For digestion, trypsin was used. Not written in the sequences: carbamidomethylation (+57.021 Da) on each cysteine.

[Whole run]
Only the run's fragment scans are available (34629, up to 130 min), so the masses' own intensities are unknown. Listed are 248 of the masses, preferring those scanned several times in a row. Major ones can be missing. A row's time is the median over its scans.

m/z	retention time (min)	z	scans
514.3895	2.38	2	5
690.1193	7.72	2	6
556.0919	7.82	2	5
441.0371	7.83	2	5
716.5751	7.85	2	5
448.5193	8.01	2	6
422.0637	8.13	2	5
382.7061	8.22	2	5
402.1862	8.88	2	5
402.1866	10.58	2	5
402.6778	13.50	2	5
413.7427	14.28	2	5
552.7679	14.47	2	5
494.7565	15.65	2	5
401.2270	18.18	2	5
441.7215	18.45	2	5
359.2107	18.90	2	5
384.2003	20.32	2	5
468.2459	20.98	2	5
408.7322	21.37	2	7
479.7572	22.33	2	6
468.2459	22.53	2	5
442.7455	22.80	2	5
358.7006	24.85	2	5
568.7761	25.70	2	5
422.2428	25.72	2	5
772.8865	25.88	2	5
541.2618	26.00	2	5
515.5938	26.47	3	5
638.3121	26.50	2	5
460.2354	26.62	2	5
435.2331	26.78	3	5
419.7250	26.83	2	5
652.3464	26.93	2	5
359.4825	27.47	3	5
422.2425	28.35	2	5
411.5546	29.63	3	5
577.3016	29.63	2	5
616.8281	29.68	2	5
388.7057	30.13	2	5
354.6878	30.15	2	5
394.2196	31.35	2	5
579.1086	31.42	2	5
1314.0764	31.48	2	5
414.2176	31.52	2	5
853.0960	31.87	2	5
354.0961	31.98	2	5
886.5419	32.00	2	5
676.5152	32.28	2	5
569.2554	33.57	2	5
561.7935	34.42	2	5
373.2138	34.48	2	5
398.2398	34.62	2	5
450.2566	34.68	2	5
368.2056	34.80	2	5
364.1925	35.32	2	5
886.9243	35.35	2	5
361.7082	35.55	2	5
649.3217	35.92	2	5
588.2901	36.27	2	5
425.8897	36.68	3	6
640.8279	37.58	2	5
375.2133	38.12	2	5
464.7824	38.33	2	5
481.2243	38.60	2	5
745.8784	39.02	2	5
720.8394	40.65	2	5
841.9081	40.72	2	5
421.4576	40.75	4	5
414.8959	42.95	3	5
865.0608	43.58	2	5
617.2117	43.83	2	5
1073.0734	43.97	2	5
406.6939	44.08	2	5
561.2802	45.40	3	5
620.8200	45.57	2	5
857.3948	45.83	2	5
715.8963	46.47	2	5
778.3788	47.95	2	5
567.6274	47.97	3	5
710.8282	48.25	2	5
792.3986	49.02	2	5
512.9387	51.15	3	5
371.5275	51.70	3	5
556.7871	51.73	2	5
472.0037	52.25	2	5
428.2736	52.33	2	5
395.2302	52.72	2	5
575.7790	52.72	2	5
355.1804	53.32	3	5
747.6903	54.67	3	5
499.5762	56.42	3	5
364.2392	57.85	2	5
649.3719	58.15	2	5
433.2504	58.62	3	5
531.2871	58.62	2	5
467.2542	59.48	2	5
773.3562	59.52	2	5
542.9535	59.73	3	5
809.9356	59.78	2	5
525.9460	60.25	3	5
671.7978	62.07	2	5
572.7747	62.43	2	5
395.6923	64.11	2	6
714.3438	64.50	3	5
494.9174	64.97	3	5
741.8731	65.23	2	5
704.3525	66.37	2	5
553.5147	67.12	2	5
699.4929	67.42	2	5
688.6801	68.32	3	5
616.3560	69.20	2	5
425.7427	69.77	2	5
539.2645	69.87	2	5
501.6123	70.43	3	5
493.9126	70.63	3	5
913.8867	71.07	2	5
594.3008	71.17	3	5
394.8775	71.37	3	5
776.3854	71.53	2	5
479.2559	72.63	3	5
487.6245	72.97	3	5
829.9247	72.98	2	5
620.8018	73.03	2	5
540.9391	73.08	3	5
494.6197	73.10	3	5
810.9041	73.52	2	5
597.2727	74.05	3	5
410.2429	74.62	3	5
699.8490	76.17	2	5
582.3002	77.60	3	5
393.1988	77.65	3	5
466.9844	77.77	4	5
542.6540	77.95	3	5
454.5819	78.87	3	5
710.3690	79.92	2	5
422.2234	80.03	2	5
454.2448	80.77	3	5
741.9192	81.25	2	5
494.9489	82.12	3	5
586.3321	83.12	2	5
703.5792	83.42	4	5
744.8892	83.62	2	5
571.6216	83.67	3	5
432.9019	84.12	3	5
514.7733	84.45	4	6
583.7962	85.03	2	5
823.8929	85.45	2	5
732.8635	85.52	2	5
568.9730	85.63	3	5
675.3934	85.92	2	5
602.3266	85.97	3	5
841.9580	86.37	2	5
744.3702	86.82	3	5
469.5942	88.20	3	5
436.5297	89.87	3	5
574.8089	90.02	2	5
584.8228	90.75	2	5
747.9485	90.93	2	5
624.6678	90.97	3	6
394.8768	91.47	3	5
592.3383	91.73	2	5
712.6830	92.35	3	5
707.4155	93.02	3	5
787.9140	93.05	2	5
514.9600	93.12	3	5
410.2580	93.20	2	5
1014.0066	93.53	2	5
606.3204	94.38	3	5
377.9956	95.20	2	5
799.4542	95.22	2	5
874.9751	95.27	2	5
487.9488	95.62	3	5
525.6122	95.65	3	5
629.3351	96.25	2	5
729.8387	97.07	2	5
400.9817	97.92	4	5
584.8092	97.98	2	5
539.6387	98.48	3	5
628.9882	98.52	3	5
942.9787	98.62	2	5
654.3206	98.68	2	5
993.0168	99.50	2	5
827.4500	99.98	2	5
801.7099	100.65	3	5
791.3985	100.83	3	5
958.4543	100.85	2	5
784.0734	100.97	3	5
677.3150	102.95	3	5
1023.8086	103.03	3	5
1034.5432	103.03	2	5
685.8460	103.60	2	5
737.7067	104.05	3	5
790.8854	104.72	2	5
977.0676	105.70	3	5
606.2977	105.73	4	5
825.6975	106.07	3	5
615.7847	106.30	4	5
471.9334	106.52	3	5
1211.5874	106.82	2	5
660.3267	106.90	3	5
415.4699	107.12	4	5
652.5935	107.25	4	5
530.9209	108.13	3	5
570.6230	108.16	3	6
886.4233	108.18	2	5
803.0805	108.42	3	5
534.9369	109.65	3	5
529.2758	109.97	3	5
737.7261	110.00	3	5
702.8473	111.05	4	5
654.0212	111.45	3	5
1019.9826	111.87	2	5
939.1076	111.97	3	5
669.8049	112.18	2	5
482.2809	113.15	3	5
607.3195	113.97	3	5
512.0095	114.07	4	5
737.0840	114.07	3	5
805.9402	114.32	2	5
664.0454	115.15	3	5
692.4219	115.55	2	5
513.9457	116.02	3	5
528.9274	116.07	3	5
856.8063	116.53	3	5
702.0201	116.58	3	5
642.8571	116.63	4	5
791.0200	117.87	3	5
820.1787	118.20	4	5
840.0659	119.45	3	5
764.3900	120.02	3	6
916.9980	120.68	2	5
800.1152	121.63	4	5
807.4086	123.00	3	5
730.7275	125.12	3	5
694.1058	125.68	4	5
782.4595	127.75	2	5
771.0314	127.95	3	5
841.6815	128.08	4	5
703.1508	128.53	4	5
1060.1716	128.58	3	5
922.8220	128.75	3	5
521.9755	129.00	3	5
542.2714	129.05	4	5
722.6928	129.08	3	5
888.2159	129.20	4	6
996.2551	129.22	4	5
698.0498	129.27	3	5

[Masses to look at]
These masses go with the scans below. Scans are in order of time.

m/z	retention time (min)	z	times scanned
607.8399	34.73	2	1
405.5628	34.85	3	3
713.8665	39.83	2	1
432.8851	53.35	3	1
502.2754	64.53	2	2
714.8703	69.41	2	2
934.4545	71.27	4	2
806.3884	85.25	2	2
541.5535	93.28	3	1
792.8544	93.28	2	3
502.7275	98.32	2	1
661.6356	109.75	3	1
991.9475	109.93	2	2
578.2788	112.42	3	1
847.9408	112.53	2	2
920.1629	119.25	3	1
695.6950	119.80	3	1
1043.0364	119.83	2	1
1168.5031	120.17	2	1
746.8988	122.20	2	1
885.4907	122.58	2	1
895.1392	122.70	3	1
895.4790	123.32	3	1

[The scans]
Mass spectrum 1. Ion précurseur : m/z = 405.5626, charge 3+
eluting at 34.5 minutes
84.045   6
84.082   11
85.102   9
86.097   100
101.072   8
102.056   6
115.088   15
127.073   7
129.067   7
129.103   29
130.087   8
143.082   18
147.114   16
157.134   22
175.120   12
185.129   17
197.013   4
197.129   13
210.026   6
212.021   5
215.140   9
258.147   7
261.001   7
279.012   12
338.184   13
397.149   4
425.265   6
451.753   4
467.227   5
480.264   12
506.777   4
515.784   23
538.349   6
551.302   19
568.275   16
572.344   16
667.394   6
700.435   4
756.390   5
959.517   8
Interpretation: IAAGSDKPSLQK (0.99)
Marked peaks:
| m/z | ion |
|---|---|
| 84.045 | imm. Q-NH3 |
| 84.082 | imm. K-NH3 |
| 86.097 | imm. L/I |
| 101.072 | imm. Q |
| 115.088 | AA-CO internal |
| 129.067 | AG internal |
| 129.103 | y1-H2O |
| 130.087 | y1-NH3 |
| 143.082 | AA internal |
| 147.114 | y1 |
| 157.134 | a2 |
| 185.129 | b2 |
| 258.147 | y2-NH3 |
| 451.753 | y8^2 |
| 480.264 | y9^2 |
| 506.777 | y10-H2O^2 |
| 515.784 | y10^2 |
| 551.302 | y11^2 |
| 572.344 | y5 |
| 700.435 | y6 |
| 959.517 | y9 |

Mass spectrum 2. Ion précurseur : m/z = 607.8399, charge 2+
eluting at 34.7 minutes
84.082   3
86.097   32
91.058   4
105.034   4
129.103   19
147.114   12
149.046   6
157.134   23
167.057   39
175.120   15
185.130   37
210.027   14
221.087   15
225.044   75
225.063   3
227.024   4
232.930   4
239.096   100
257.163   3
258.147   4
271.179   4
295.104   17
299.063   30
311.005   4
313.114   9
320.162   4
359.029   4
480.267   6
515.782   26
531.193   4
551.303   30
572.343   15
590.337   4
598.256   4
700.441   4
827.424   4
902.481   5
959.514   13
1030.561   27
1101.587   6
Same neutral mass as scan 1, at another charge and at about the same time. Recurring here: scan 1's b2, y1, y5, y6, y9, y9^2, y10^2 and y11^2.
Interpretation: IAAGSDKPSLQK (0.99)
Marked peaks:
| m/z | ion |
|---|---|
| 84.082 | imm. K-NH3 |
| 86.097 | imm. L/I |
| 129.103 | y1-H2O |
| 147.114 | y1 |
| 157.134 | a2 |
| 185.130 | b2 |
| 257.163 | y2-H2O |
| 258.147 | y2-NH3 |
| 480.267 | y9^2 |
| 515.782 | y10^2 |
| 551.303 | y11^2 |
| 572.343 | y5 |
| 700.441 | y6 |
| 827.424 | b9 |
| 959.514 | y9 |
| 1030.561 | y10 |
| 1101.587 | y11 |

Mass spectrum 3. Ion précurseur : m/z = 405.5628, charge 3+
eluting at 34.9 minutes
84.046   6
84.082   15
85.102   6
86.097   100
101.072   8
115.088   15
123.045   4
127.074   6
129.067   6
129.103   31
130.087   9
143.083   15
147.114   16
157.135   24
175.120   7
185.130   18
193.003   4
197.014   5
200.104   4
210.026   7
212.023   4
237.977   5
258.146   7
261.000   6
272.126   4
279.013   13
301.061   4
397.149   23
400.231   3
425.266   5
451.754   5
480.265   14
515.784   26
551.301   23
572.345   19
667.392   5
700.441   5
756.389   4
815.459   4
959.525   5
The same precursor as scan 1 and at about the same time. Shared peaks include that scan's y1, y5, y6, y8^2, y9, y9^2, y10^2 and y11^2.
Interpretation: IAAGSDKPSLQK (0.99)
Marked peaks:
| m/z | ion |
|---|---|
| 84.046 | imm. Q-NH3 |
| 84.082 | imm. K-NH3 |
| 86.097 | imm. L/I |
| 101.072 | imm. Q |
| 115.088 | AA-CO internal |
| 129.067 | AG internal |
| 129.103 | y1-H2O |
| 130.087 | y1-NH3 |
| 143.083 | AA internal |
| 147.114 | y1 |
| 157.135 | a2 |
| 185.130 | b2 |
| 200.104 | AAG internal |
| 258.146 | y2-NH3 |
| 451.754 | y8^2 |
| 480.265 | y9^2 |
| 515.784 | y10^2 |
| 551.301 | y11^2 |
| 572.345 | y5 |
| 700.441 | y6 |
| 959.525 | y9 |

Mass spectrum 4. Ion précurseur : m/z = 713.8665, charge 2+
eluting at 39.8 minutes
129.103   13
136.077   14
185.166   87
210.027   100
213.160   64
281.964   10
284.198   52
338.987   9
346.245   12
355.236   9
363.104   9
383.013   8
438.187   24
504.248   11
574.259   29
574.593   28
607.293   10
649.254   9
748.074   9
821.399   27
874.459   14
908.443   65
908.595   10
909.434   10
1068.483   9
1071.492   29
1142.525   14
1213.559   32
Interpretation: LVAAYSASDSDKAK selected as M+1 (0.90)
Marked peaks:
| m/z | ion |
|---|---|
| 129.103 | y1-H2O |
| 136.077 | imm. Y |
| 185.166 | a2 |
| 213.160 | b2 |
| 284.198 | b3 |
| 346.245 | y3 |
| 355.236 | b4 |
| 607.293 | y12^2 |
| 821.399 | y8 |
| 908.443 | y9 |
| 1071.492 | y10 |
| 1142.525 | y11 |
| 1213.559 | y12 |

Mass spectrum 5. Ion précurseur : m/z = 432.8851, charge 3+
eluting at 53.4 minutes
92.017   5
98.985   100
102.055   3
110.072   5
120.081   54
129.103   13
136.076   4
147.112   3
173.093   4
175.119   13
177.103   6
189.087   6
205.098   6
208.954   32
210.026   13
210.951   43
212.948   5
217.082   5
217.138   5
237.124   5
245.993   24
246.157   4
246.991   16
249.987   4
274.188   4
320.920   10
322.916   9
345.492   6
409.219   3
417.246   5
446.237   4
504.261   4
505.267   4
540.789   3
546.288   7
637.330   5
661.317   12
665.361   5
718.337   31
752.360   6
Interpretation: SETYELKAEAR (0.90)
Marked peaks:
| m/z | ion |
|---|---|
| 102.055 | imm. E |
| 136.076 | imm. Y |
| 175.119 | y1 |
| 189.087 | a2 |
| 217.082 | b2 |
| 246.157 | y2 |
| 446.237 | y4 |
| 540.789 | y9^2 |

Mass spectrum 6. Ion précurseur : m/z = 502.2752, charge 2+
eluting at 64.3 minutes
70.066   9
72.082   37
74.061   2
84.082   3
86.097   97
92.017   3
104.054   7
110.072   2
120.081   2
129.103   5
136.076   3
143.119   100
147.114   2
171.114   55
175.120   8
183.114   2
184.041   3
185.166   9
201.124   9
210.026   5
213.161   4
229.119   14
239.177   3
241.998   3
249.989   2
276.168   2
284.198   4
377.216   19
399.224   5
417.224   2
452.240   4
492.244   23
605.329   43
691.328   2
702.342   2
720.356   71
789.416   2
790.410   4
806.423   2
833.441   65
Interpretation: AVIDIDTTR (0.99)
Marked peaks:
| m/z | ion |
|---|---|
| 72.082 | imm. V |
| 74.061 | imm. T |
| 86.097 | imm. L/I |
| 143.119 | a2 |
| 171.114 | b2 |
| 175.120 | y1 |
| 185.166 | VI-CO internal |
| 201.124 | ID-CO internal |
| 213.161 | VI internal |
| 229.119 | ID internal |
| 276.168 | y2 |
| 284.198 | b3 |
| 377.216 | y3 |
| 399.224 | b4 |
| 417.224 | y7^2 |
| 492.244 | y4 |
| 605.329 | y5 |
| 702.342 | y6-H2O |
| 720.356 | y6 |
| 833.441 | y7 |

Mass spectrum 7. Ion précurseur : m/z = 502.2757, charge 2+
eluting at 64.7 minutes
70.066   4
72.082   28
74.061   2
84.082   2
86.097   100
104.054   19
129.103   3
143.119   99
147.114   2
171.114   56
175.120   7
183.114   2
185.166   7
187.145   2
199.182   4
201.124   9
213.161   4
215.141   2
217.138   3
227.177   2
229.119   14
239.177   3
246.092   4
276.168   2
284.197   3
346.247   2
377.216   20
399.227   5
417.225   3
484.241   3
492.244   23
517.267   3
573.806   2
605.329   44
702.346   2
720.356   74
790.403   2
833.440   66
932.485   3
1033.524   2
The same precursor as scan 6 and at about the same time. Recurring here: scan 6's y1, y2, y3, y4, y5, y6, y7 and y7^2.
Interpretation: AVIDIDTTR (0.99)
Marked peaks:
| m/z | ion |
|---|---|
| 72.082 | imm. V |
| 74.061 | imm. T |
| 86.097 | imm. L/I |
| 143.119 | a2 |
| 171.114 | b2 |
| 175.120 | y1 |
| 185.166 | VI-CO internal |
| 201.124 | ID-CO internal |
| 213.161 | VI internal |
| 229.119 | ID internal |
| 276.168 | y2 |
| 284.197 | b3 |
| 377.216 | y3 |
| 399.227 | b4 |
| 417.225 | y7^2 |
| 492.244 | y4 |
| 605.329 | y5 |
| 702.346 | y6-H2O |
| 720.356 | y6 |
| 833.440 | y7 |

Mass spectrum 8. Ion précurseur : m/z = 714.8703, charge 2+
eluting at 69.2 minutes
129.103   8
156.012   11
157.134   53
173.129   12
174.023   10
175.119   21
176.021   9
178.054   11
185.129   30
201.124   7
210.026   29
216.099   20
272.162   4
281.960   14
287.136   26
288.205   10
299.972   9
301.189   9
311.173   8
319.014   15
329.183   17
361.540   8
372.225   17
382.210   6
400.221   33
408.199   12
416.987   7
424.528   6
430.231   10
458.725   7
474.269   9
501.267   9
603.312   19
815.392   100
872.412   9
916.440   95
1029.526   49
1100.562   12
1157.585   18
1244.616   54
Interpretation: AISGAITPDEGEIR (0.99)
Marked peaks:
| m/z | ion |
|---|---|
| 157.134 | a2 |
| 173.129 | IS-CO internal |
| 175.119 | y1 |
| 185.129 | b2 |
| 201.124 | IS internal |
| 216.099 | SGA internal |
| 272.162 | b3 |
| 288.205 | y2 |
| 301.189 | a4 |
| 311.173 | b4-H2O |
| 329.183 | b4 |
| 372.225 | a5 |
| 382.210 | b5-H2O |
| 400.221 | b5 |
| 408.199 | y7^2 |
| 458.725 | y8^2 |
| 474.269 | y4 |
| 603.312 | y5 |
| 815.392 | y7 |
| 916.440 | y8 |
| 1029.526 | y9 |
| 1100.562 | y10 |
| 1157.585 | y11 |
| 1244.616 | y12 |

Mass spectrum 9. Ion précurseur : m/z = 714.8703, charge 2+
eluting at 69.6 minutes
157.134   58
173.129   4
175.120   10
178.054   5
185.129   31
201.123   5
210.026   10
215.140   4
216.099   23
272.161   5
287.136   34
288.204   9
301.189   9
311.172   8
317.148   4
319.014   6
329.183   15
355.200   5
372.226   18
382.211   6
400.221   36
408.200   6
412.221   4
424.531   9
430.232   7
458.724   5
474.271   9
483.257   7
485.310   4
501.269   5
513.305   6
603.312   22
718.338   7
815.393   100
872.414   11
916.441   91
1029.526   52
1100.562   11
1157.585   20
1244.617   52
The same precursor as scan 8 and at about the same time. Shared peaks include scan 8's y7, y7^2, y8, y8^2, y9, y10, y11 and y12.
Interpretation: AISGAITPDEGEIR (0.99)
Marked peaks:
| m/z | ion |
|---|---|
| 157.134 | a2 |
| 173.129 | IS-CO internal |
| 175.120 | y1 |
| 185.129 | b2 |
| 201.123 | IS internal |
| 215.140 | IT internal |
| 216.099 | SGA internal |
| 272.161 | b3 |
| 288.204 | y2 |
| 301.189 | a4 |
| 311.172 | b4-H2O |
| 329.183 | b4 |
| 372.226 | a5 |
| 382.211 | b5-H2O |
| 400.221 | b5 |
| 408.200 | y7^2 |
| 458.724 | y8^2 |
| 474.271 | y4 |
| 485.310 | a6 |
| 513.305 | b6 |
| 603.312 | y5 |
| 718.338 | y6 |
| 815.393 | y7 |
| 916.441 | y8 |
| 1029.526 | y9 |
| 1100.562 | y10 |
| 1157.585 | y11 |
| 1244.617 | y12 |

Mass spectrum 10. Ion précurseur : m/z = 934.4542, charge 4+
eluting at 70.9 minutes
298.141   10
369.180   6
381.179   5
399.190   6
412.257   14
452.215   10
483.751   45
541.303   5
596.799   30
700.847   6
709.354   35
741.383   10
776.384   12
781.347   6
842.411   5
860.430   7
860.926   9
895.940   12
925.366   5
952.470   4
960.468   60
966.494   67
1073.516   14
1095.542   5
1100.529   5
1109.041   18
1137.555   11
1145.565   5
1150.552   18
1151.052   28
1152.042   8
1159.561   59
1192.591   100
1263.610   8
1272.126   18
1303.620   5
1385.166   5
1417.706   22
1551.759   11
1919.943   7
Interpretation: KREPAAEQQQQEQPAAEPEATPQPEPQAEEPAPK (0.90)
Marked peaks:
| m/z | ion |
|---|---|
| 298.141 | EPA internal |
| 369.180 | EPAA internal |
| 399.190 | PEAT internal |
| 412.257 | y4 |
| 452.215 | PQPE internal |
| 483.751 | y9^2 |
| 541.303 | y5 |
| 596.799 | y11^2 |
| 700.847 | y13-NH3^2 |
| 709.354 | y13^2 |
| 741.383 | y7 |
| 776.384 | b13^2 |
| 860.430 | b15^2 |
| 860.926 | b15^2 iso1 |
| 895.940 | b16^2 |
| 960.468 | b17^2 |
| 966.494 | y9 |
| 1073.516 | b19^2 |
| 1095.542 | y10 |
| 1100.529 | b20-NH3^2 |
| 1109.041 | b20^2 |
| 1150.552 | b21-H2O^2 |
| 1151.052 | b21-NH3^2 |
| 1159.561 | b21^2 |
| 1192.591 | y11 |
| 1263.610 | b23-NH3^2 |
| 1272.126 | b23^2 |
| 1303.620 | y12-NH3 |
| 1385.166 | b25^2 |
| 1417.706 | y13 |
| 1551.759 | b13 |
| 1919.943 | b17 |

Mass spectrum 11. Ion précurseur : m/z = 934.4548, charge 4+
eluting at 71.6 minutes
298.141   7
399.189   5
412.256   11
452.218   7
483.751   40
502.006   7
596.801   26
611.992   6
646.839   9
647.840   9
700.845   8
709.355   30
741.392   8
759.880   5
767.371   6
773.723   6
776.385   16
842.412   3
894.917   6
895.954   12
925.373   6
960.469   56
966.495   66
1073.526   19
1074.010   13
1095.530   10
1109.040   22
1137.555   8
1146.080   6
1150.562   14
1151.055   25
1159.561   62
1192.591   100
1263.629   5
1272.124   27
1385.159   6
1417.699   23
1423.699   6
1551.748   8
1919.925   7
Same precursor as scan 10. Shared peaks include scan 10's y7, y9, y9^2, y10, y11, y11^2, y13 and y13^2.
Interpretation: KREPAAEQQQQEQPAAEPEATPQPEPQAEEPAPK (0.90)
Marked peaks:
| m/z | ion |
|---|---|
| 298.141 | EPA internal |
| 399.189 | PEAT internal |
| 412.256 | y4 |
| 452.218 | PQPE internal |
| 483.751 | y9^2 |
| 596.801 | y11^2 |
| 647.840 | b11^2 |
| 700.845 | y13-NH3^2 |
| 709.355 | y13^2 |
| 741.392 | y7 |
| 759.880 | y14^2 |
| 767.371 | b13-H2O^2 |
| 776.385 | b13^2 |
| 895.954 | b16^2 |
| 960.469 | b17^2 |
| 966.495 | y9 |
| 1073.526 | b19^2 |
| 1095.530 | y10 |
| 1109.040 | b20^2 |
| 1150.562 | b21-H2O^2 |
| 1151.055 | b21-NH3^2 |
| 1159.561 | b21^2 |
| 1192.591 | y11 |
| 1272.124 | b23^2 |
| 1385.159 | b25^2 |
| 1417.699 | y13 |
| 1423.699 | b12 |
| 1551.748 | b13 |
| 1919.925 | b17 |

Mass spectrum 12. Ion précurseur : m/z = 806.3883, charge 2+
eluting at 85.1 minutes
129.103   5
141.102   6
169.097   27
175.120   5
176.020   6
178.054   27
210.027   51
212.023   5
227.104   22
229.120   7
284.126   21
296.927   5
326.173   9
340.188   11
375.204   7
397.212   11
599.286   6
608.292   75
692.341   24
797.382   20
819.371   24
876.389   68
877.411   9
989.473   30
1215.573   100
Interpretation: IDPAPEIGPMTDEAR (0.99)
Marked peaks:
| m/z | ion |
|---|---|
| 141.102 | PA-CO internal |
| 169.097 | PA internal |
| 175.120 | y1 |
| 227.104 | PE internal |
| 229.120 | b2 |
| 284.126 | DPA internal |
| 326.173 | b3 |
| 340.188 | PEI internal |
| 375.204 | y3 |
| 397.212 | b4 |
| 599.286 | y11-H2O^2 |
| 608.292 | y11^2 |
| 692.341 | y13^2 |
| 797.382 | prec-H2O^2 |
| 819.371 | y7 |
| 876.389 | y8 |
| 989.473 | y9 |
| 1215.573 | y11 |

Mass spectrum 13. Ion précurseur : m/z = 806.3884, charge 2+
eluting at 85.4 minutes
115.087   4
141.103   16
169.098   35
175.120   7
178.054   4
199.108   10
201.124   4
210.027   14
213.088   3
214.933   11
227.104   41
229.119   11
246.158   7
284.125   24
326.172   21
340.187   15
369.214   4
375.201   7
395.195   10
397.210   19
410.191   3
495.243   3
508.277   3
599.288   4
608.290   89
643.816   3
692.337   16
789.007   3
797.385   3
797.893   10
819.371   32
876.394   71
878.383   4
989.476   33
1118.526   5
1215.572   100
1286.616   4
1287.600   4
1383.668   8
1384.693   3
Same precursor as scan 12 and at about the same time. Recurring here: that scan's y1, y3, y7, y8, y9, y11, y11^2 and y13^2.
Interpretation: IDPAPEIGPMTDEAR (0.99)
Marked peaks:
| m/z | ion |
|---|---|
| 141.103 | PA-CO internal |
| 169.098 | PA internal |
| 175.120 | y1 |
| 199.108 | PE-CO internal |
| 201.124 | a2 |
| 213.088 | DP internal |
| 227.104 | PE internal |
| 229.119 | b2 |
| 246.158 | y2 |
| 284.125 | DPA internal |
| 326.172 | b3 |
| 340.187 | PEI internal |
| 369.214 | a4 |
| 375.201 | y3 |
| 395.195 | PAPE internal |
| 397.210 | b4 |
| 410.191 | y7^2 |
| 495.243 | y9^2 |
| 508.277 | PAPEI internal |
| 599.288 | y11-H2O^2 |
| 608.290 | y11^2 |
| 643.816 | y12^2 |
| 692.337 | y13^2 |
| 797.385 | prec-H2O^2 |
| 819.371 | y7 |
| 876.394 | y8 |
| 989.476 | y9 |
| 1118.526 | y10 |
| 1215.572 | y11 |
| 1286.616 | y12 |
| 1383.668 | y13 |

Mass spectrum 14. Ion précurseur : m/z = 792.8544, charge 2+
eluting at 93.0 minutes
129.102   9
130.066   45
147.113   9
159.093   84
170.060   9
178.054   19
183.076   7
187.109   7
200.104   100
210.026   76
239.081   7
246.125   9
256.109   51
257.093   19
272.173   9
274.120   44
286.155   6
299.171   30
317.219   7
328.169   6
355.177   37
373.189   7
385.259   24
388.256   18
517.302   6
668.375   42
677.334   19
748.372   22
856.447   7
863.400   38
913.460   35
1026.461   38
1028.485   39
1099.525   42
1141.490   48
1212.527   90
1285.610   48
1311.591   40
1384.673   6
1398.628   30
Interpretation: WSVADYDACEAGIK (0.99)
Marked peaks:
| m/z | ion |
|---|---|
| 129.102 | y1-H2O |
| 147.113 | y1 |
| 159.093 | imm. W |
| 187.109 | SV internal |
| 246.125 | a2 |
| 256.109 | b2-H2O |
| 274.120 | b2 |
| 317.219 | y3 |
| 355.177 | b3-H2O |
| 373.189 | b3 |
| 388.256 | y4 |
| 517.302 | y5 |
| 677.334 | y6 |
| 748.372 | y7 |
| 863.400 | y8 |
| 1026.461 | y9 |
| 1141.490 | y10 |
| 1212.527 | y11 |
| 1311.591 | y12 |
| 1398.628 | y13 |

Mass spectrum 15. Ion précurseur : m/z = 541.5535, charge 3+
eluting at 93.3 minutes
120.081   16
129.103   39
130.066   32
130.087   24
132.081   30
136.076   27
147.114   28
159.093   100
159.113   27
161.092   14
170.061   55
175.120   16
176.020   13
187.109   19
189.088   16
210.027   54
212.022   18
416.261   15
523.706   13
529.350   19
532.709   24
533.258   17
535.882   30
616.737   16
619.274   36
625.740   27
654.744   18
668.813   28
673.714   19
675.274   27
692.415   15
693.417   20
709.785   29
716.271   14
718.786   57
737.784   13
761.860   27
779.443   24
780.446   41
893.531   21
Interpretation: WSVADYDACEAGIK + a calcium ion in place of two protons (+37.947 Da) (site open) (0.40)
Marked peaks:
| m/z | ion |
|---|---|
| 129.103 | y1-H2O |
| 130.087 | y1-NH3 |
| 136.076 | imm. Y |
| 147.114 | y1 |
| 159.093 | imm. W |
| 159.113 | y3^2 |
| 523.706 | y9-H2O^2 |
| 532.709 | y9^2 |
| 535.882 | prec-NH3^3 |
| 616.737 | y11-H2O^2 |
| 625.740 | y11^2 |
| 675.274 | y12^2 |
| 709.785 | y13-H2O^2 |
| 718.786 | y13^2 |

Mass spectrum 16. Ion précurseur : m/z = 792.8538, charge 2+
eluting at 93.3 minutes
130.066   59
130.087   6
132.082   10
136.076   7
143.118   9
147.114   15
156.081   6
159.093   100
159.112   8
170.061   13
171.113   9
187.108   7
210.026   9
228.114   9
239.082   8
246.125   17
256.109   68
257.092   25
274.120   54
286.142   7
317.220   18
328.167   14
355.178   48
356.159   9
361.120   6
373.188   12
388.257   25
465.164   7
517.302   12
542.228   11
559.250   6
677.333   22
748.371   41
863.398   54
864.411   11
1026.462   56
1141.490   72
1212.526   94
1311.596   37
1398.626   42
The same precursor as scan 14 and at about the same time. Recurring here: scan 14's y6, y7, y8, y9, y10, y11, y12 and y13.
Interpretation: WSVADYDACEAGIK (0.99)
Marked peaks:
| m/z | ion |
|---|---|
| 130.087 | y1-NH3 |
| 136.076 | imm. Y |
| 143.118 | VA-CO internal |
| 147.114 | y1 |
| 159.093 | imm. W |
| 171.113 | VA internal |
| 187.108 | SV internal |
| 246.125 | a2 |
| 256.109 | b2-H2O |
| 274.120 | b2 |
| 286.142 | VAD internal |
| 317.220 | y3 |
| 355.178 | b3-H2O |
| 361.120 | ACE internal |
| 373.188 | b3 |
| 388.257 | y4 |
| 465.164 | ADYD internal |
| 517.302 | y5 |
| 559.250 | b5 |
| 677.333 | y6 |
| 748.371 | y7 |
| 863.398 | y8 |
| 1026.462 | y9 |
| 1141.490 | y10 |
| 1212.526 | y11 |
| 1311.596 | y12 |
| 1398.626 | y13 |

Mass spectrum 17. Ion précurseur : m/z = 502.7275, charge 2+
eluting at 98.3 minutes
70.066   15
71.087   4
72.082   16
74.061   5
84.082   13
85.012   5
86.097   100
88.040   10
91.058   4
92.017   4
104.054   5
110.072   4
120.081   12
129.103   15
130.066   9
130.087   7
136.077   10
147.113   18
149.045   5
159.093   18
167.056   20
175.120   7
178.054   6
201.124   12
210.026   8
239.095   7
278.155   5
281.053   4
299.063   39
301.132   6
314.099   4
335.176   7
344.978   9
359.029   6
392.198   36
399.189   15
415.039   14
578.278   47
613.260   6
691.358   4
Interpretation: [Gln->pyro-Glu]-QSDIWGGMK (0.99)
Marked peaks:
| m/z | ion |
|---|---|
| 84.082 | imm. K-NH3 |
| 86.097 | imm. L/I |
| 88.040 | imm. D |
| 104.054 | imm. M |
| 129.103 | y1-H2O |
| 130.087 | y1-NH3 |
| 147.113 | y1 |
| 159.093 | imm. W |
| 278.155 | y2 |
| 301.132 | WGG internal |
| 314.099 | b3 |
| 335.176 | y3 |
| 392.198 | y4 |
| 578.278 | y5 |
| 613.260 | b5 |
| 691.358 | y6 |

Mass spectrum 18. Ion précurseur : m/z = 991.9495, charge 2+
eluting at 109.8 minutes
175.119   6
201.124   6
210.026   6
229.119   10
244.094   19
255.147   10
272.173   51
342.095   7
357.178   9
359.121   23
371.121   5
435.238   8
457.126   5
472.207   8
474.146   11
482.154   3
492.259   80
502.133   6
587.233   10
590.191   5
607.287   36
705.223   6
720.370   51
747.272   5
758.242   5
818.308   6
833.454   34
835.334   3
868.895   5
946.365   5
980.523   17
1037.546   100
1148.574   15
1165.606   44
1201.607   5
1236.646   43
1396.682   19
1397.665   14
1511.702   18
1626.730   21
Interpretation: IDQDDCAQGFILDGYPR (0.99)
Marked peaks:
| m/z | ion |
|---|---|
| 175.119 | y1 |
| 201.124 | a2 |
| 229.119 | b2 |
| 244.094 | DQ internal |
| 255.147 | y2-NH3 |
| 272.173 | y2 |
| 357.178 | b3 |
| 359.121 | DQD internal |
| 435.238 | y3 |
| 472.207 | b4 |
| 474.146 | DQDD internal |
| 492.259 | y4 |
| 587.233 | b5 |
| 607.287 | y5 |
| 720.370 | y6 |
| 747.272 | b6 |
| 818.308 | b7 |
| 833.454 | y7 |
| 868.895 | y15-H2O^2 |
| 946.365 | b8 |
| 980.523 | y8 |
| 1037.546 | y9 |
| 1148.574 | y10-NH3 |
| 1165.606 | y10 |
| 1236.646 | y11 |
| 1396.682 | y12 |
| 1511.702 | y13 |
| 1626.730 | y14 |

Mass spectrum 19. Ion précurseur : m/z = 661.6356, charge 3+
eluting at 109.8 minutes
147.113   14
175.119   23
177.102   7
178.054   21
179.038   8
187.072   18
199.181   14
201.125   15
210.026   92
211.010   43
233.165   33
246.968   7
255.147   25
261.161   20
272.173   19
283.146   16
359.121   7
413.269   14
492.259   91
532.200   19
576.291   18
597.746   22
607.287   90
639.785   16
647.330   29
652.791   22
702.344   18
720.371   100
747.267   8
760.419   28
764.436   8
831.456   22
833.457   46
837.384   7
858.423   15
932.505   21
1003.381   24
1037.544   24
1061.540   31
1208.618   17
Same neutral mass as scan 18, at another charge and at about the same time. Recurring here: that scan's b6, y1, y2, y4, y5, y6, y7 and y9.
Interpretation: IDQDDCAQGFILDGYPR (0.99)
Marked peaks:
| m/z | ion |
|---|---|
| 175.119 | y1 |
| 201.125 | a2 |
| 233.165 | FI-CO internal |
| 255.147 | y2-NH3 |
| 261.161 | FI internal |
| 272.173 | y2 |
| 359.121 | DQD internal |
| 492.259 | y4 |
| 607.287 | y5 |
| 720.371 | y6 |
| 747.267 | b6 |
| 833.457 | y7 |
| 1003.381 | b9 |
| 1037.544 | y9 |

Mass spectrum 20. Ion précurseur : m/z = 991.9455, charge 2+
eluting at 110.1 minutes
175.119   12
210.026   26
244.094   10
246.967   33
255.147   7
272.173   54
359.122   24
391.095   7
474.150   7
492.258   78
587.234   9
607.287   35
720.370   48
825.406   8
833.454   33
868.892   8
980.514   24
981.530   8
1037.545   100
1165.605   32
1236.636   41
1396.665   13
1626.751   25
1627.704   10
Same precursor as scan 18 and at about the same time. The peaks in common include that scan's y5, y6, y7, y8, y9, y10, y11 and y12.
Interpretation: IDQDDCAQGFILDGYPR (0.99)
Marked peaks:
| m/z | ion |
|---|---|
| 175.119 | y1 |
| 244.094 | DQ internal |
| 255.147 | y2-NH3 |
| 272.173 | y2 |
| 359.122 | DQD internal |
| 391.095 | DDC internal |
| 474.150 | DQDD internal |
| 492.258 | y4 |
| 587.234 | b5 |
| 607.287 | y5 |
| 720.370 | y6 |
| 833.454 | y7 |
| 868.892 | y15-H2O^2 |
| 980.514 | y8 |
| 1037.545 | y9 |
| 1165.605 | y10 |
| 1236.636 | y11 |
| 1396.665 | y12 |

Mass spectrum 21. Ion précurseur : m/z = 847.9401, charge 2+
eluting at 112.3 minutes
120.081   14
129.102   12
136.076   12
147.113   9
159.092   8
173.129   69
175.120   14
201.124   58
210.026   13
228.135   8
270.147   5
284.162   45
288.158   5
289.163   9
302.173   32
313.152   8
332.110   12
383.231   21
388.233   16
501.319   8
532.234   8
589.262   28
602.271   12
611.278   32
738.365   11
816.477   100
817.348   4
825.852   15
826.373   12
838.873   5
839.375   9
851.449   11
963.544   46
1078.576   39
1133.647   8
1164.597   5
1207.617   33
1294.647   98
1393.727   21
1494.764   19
Interpretation: TVTVSEDFPAFIVNR (0.99)
Marked peaks:
| m/z | ion |
|---|---|
| 120.081 | imm. F |
| 173.129 | a2 |
| 175.120 | y1 |
| 201.124 | b2 |
| 270.147 | TVS-H2O internal |
| 284.162 | b3-H2O |
| 288.158 | TVS internal |
| 289.163 | y2 |
| 302.173 | b3 |
| 332.110 | SED internal |
| 383.231 | b4-H2O |
| 388.233 | y3 |
| 501.319 | y4 |
| 816.477 | y7 |
| 963.544 | y8 |
| 1078.576 | y9 |
| 1207.617 | y10 |
| 1294.647 | y11 |
| 1393.727 | y12 |
| 1494.764 | y13 |

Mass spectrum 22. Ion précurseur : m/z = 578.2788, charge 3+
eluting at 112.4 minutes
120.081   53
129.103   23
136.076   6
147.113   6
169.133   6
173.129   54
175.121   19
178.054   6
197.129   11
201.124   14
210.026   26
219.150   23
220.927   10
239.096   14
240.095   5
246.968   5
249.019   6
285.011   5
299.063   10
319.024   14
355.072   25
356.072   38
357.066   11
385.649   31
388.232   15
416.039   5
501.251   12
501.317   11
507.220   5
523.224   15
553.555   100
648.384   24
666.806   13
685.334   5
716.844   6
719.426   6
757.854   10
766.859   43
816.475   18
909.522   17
Against scan 21, the neutral mass is about 37.95 Da heavier. Shared peaks include that scan's b2, y1, y3, y4 and y7.
Interpretation: TVTVSEDFPAFIVNR + a calcium ion in place of two protons (+37.947 Da) (site open) (0.90)
Marked peaks:
| m/z | ion |
|---|---|
| 120.081 | imm. F |
| 173.129 | a2 |
| 175.121 | y1 |
| 201.124 | b2 |
| 388.232 | y3 |
| 501.317 | y4 |
| 648.384 | y5 |
| 666.806 | y11^2 |
| 719.426 | y6 |
| 757.854 | y13-H2O^2 |
| 766.859 | y13^2 |
| 816.475 | y7 |

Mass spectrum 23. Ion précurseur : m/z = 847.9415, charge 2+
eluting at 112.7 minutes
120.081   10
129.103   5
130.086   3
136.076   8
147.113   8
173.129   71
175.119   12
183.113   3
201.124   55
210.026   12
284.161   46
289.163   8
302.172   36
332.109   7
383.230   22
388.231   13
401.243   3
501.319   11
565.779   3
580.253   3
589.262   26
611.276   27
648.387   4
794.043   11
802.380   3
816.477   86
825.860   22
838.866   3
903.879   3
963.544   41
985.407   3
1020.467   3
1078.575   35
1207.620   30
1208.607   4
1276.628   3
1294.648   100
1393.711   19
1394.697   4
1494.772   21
The same precursor as scan 21 and at about the same time. The peaks in common include that scan's y4, y7, y8, y9, y10, y11, y12 and y13.
Interpretation: TVTVSEDFPAFIVNR (0.99)
Marked peaks:
| m/z | ion |
|---|---|
| 120.081 | imm. F |
| 173.129 | a2 |
| 175.119 | y1 |
| 183.113 | b2-H2O |
| 201.124 | b2 |
| 284.161 | b3-H2O |
| 289.163 | y2 |
| 302.172 | b3 |
| 332.109 | SED internal |
| 383.230 | b4-H2O |
| 388.231 | y3 |
| 401.243 | b4 |
| 501.319 | y4 |
| 648.387 | y5 |
| 816.477 | y7 |
| 963.544 | y8 |
| 1078.575 | y9 |
| 1207.620 | y10 |
| 1276.628 | y11-H2O |
| 1294.648 | y11 |
| 1393.711 | y12 |
| 1494.772 | y13 |

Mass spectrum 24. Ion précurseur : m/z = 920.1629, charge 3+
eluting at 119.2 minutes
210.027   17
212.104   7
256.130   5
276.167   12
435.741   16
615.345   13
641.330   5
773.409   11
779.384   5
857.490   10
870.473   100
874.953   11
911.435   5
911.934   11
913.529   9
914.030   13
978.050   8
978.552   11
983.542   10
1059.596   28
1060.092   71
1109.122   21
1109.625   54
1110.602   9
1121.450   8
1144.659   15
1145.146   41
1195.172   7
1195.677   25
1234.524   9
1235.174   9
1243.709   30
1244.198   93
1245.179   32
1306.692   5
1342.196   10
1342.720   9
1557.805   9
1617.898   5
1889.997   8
Interpretation: SANPTAVYEIRPISLYIPGTPIETR (0.90)
Marked peaks:
| m/z | ion |
|---|---|
| 256.130 | PGT internal |
| 276.167 | y2 |
| 435.741 | y8^2 |
| 615.345 | y5 |
| 641.330 | b7 |
| 773.409 | y7 |
| 870.473 | y8 |
| 913.529 | y16^2 |
| 914.030 | y16^2 iso1 |
| 978.050 | y17^2 |
| 978.552 | y17^2 iso1 |
| 983.542 | y9 |
| 1059.596 | y18^2 |
| 1109.122 | y19^2 |
| 1109.625 | y19^2 iso1 |
| 1195.172 | y21^2 |
| 1235.174 | y22-NH3^2 |
| 1243.709 | y22^2 |

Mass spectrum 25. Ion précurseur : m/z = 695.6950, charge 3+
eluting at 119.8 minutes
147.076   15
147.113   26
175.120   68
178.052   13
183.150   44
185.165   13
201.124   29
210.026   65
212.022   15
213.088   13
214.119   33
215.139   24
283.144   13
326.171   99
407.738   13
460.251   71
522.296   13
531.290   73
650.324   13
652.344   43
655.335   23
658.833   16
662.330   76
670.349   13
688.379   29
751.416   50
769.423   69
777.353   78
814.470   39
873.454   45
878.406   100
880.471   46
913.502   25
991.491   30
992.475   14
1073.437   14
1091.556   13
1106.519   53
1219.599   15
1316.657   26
Interpretation: AAGGQATLVPLDLTDMAGIDR (0.99)
Marked peaks:
| m/z | ion |
|---|---|
| 175.120 | y1 |
| 215.139 | TL internal |
| 326.171 | PLD internal |
| 460.251 | y4 |
| 531.290 | y5 |
| 650.324 | y12-NH3^2 |
| 652.344 | b8-H2O |
| 655.335 | PLDLTD internal |
| 658.833 | y12^2 |
| 662.330 | y6 |
| 670.349 | b8 |
| 751.416 | b9-H2O |
| 769.423 | b9 |
| 777.353 | y7 |
| 878.406 | y8 |
| 991.491 | y9 |
| 1106.519 | y10 |
| 1219.599 | y11 |
| 1316.657 | y12 |

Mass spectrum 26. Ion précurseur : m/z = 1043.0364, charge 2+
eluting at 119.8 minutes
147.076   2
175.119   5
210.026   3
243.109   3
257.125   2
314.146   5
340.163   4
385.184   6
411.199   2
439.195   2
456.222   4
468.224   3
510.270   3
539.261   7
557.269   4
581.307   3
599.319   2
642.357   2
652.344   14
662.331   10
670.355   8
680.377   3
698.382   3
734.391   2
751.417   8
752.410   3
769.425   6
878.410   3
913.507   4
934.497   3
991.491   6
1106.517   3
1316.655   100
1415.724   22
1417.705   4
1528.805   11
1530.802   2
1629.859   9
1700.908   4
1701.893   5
Same neutral mass as scan 25, in a different charge state and at about the same time. The peaks in common include scan 25's b8, b9, y1, y6, y8, y9, y10 and y12.
Interpretation: AAGGQATLVPLDLTDMAGIDR (0.99)
Marked peaks:
| m/z | ion |
|---|---|
| 175.119 | y1 |
| 243.109 | GGQ internal |
| 257.125 | b4 |
| 314.146 | AGGQ internal |
| 385.184 | b5 |
| 439.195 | b6-NH3 |
| 456.222 | b6 |
| 539.261 | b7-H2O |
| 557.269 | b7 |
| 642.357 | a8 |
| 652.344 | b8-H2O |
| 662.331 | y6 |
| 670.355 | b8 |
| 751.417 | b9-H2O |
| 769.425 | b9 |
| 878.410 | y8 |
| 991.491 | y9 |
| 1106.517 | y10 |
| 1316.655 | y12 |
| 1415.724 | y13 |
| 1528.805 | y14 |
| 1629.859 | y15 |
| 1700.908 | y16 |

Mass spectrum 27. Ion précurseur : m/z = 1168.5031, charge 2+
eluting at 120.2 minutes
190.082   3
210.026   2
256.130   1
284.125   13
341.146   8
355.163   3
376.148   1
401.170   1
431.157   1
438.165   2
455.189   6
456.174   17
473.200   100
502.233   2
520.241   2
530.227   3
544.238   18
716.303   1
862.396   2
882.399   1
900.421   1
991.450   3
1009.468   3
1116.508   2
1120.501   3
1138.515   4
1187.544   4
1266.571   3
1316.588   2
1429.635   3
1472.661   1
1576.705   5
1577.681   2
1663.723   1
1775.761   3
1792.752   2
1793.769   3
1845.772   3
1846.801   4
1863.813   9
Interpretation: EFDGVEGKFEQYFSEAPGEGN (0.99)
Marked peaks:
| m/z | ion |
|---|---|
| 190.082 | y2 |
| 284.125 | PGE internal |
| 341.146 | PGEG internal |
| 355.163 | EAPG internal |
| 376.148 | y4 |
| 401.170 | DGVE internal |
| 431.157 | b4-H2O |
| 455.189 | y5-H2O |
| 456.174 | y5-NH3 |
| 473.200 | y5 |
| 530.227 | b5-H2O |
| 544.238 | y6 |
| 862.396 | b8 |
| 991.450 | b9-H2O |
| 1009.468 | b9 |
| 1120.501 | b10-H2O |
| 1138.515 | b10 |
| 1266.571 | b11 |
| 1429.635 | b12 |
| 1576.705 | b13 |
| 1663.723 | b14 |
| 1775.761 | b15-NH3 |
| 1792.752 | b15 |
| 1793.769 | b15 iso1 |
| 1845.772 | b16-H2O |
| 1846.801 | b16-NH3 |
| 1863.813 | b16 |

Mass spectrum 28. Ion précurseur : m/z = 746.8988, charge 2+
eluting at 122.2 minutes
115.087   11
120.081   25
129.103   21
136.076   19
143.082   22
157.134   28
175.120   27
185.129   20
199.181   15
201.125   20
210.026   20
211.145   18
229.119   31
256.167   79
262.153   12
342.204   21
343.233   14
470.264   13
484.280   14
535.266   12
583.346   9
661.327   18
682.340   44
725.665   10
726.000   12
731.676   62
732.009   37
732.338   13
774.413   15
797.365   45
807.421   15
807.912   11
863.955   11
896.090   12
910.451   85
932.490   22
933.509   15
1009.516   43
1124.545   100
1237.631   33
Interpretation: AALLDVIDFCISR (0.99)
Marked peaks:
| m/z | ion |
|---|---|
| 115.087 | a2 |
| 120.081 | imm. F |
| 143.082 | b2 |
| 157.134 | AL-CO internal |
| 175.120 | y1 |
| 185.129 | AL internal |
| 201.125 | IS internal |
| 229.119 | LD internal |
| 256.167 | b3 |
| 262.153 | y2 |
| 342.204 | LLD internal |
| 484.280 | b5 |
| 535.266 | y4 |
| 583.346 | b6 |
| 682.340 | y5 |
| 797.365 | y6 |
| 910.451 | y7 |
| 1009.516 | y8 |
| 1124.545 | y9 |
| 1237.631 | y10 |

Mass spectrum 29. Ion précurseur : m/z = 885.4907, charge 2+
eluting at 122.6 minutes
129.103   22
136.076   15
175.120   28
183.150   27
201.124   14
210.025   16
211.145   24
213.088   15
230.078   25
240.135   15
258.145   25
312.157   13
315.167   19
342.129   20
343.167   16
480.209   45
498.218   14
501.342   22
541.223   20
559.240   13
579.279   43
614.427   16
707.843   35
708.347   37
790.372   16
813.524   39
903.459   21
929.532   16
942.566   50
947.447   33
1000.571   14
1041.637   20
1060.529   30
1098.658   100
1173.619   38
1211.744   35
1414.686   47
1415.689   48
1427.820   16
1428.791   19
Interpretation: GGDLSELGVEGAALGALLK (0.90)
Marked peaks:
| m/z | ion |
|---|---|
| 129.103 | y1-H2O |
| 230.078 | b3 |
| 315.167 | a4 |
| 343.167 | b4 |
| 501.342 | y5 |
| 559.240 | b6 |
| 614.427 | y6 |
| 813.524 | y9 |
| 942.566 | y10 |
| 1041.637 | y11 |
| 1098.658 | y12 |
| 1211.744 | y13 |
| 1427.820 | y15 |

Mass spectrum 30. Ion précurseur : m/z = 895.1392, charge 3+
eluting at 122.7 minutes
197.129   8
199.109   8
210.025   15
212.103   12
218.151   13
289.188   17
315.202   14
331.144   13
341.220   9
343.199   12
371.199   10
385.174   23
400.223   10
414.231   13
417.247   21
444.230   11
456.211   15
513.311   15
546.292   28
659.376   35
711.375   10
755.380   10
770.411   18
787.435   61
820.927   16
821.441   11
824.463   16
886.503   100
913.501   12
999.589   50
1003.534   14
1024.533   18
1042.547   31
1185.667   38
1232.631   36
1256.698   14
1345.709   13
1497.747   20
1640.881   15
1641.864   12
Interpretation: ATGIAVESIAEPTGEAWLVQLEQAAK selected as M+1 (0.99)
Marked peaks:
| m/z | ion |
|---|---|
| 199.109 | PT internal |
| 212.103 | b3-H2O |
| 218.151 | y2 |
| 289.188 | y3 |
| 315.202 | a4 |
| 341.220 | LVQ internal |
| 343.199 | b4 |
| 385.174 | EPTG internal |
| 400.223 | y4-NH3 |
| 417.247 | y4 |
| 456.211 | PTGEA internal |
| 513.311 | b6 |
| 546.292 | y5 |
| 659.376 | y6 |
| 711.375 | b8-H2O |
| 770.411 | y7-NH3 |
| 787.435 | y7 |
| 824.463 | b9-H2O |
| 886.503 | y8 |
| 913.501 | b10 |
| 999.589 | y9 |
| 1024.533 | b11-H2O |
| 1042.547 | b11 |
| 1185.667 | y10 |
| 1256.698 | y11 |
| 1497.747 | b16 |
| 1640.881 | y15 |

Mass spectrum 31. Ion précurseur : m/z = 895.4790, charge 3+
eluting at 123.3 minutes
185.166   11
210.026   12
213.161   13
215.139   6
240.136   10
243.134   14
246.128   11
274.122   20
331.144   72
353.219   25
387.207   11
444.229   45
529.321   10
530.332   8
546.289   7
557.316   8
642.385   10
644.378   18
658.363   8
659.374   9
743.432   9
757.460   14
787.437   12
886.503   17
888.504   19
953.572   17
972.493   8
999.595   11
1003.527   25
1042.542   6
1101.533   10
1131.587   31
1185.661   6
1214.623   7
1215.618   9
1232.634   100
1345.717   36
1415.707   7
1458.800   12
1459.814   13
Interpretation: ATGIAVESIAEPTGEAWLVQLEQAAK selected as M+2 (0.90)
Marked peaks:
| m/z | ion |
|---|---|
| 546.289 | y5 |
| 659.374 | y6 |
| 787.437 | y7 |
| 886.503 | y8 |
| 999.595 | y9 |
| 1042.542 | b11 |
| 1185.661 | y10 |

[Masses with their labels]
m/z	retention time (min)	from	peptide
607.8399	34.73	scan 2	IAAGSDKPSLQK
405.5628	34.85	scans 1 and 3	IAAGSDKPSLQK
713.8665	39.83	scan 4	LVAAYSASDSDKAK selected as M+1
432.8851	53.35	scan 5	SETYELKAEAR
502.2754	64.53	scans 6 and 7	AVIDIDTTR
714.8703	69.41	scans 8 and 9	AISGAITPDEGEIR
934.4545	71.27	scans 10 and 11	KREPAAEQQQQEQPAAEPEATPQPEPQAEEPAPK
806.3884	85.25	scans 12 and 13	IDPAPEIGPMTDEAR
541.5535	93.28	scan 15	WSVADYDACEAGIK with a calcium ion in place of two protons (+37.947 Da) (unlocalised) (only a guess)
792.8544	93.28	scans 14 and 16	WSVADYDACEAGIK
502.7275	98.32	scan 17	[Gln->pyro-Glu]-QSDIWGGMK
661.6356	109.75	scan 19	IDQDDCAQGFILDGYPR
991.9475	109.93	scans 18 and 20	IDQDDCAQGFILDGYPR
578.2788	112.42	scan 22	TVTVSEDFPAFIVNR and a calcium ion in place of two protons (+37.947 Da), position not fixed by the fragments
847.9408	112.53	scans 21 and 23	TVTVSEDFPAFIVNR
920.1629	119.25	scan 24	SANPTAVYEIRPISLYIPGTPIETR
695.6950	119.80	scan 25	AAGGQATLVPLDLTDMAGIDR
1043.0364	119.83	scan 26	AAGGQATLVPLDLTDMAGIDR
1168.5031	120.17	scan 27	EFDGVEGKFEQYFSEAPGEGN
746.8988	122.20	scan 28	AALLDVIDFCISR
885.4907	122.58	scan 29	GGDLSELGVEGAALGALLK
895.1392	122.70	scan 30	ATGIAVESIAEPTGEAWLVQLEQAAK selected as M+1
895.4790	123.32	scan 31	ATGIAVESIAEPTGEAWLVQLEQAAK selected as M+2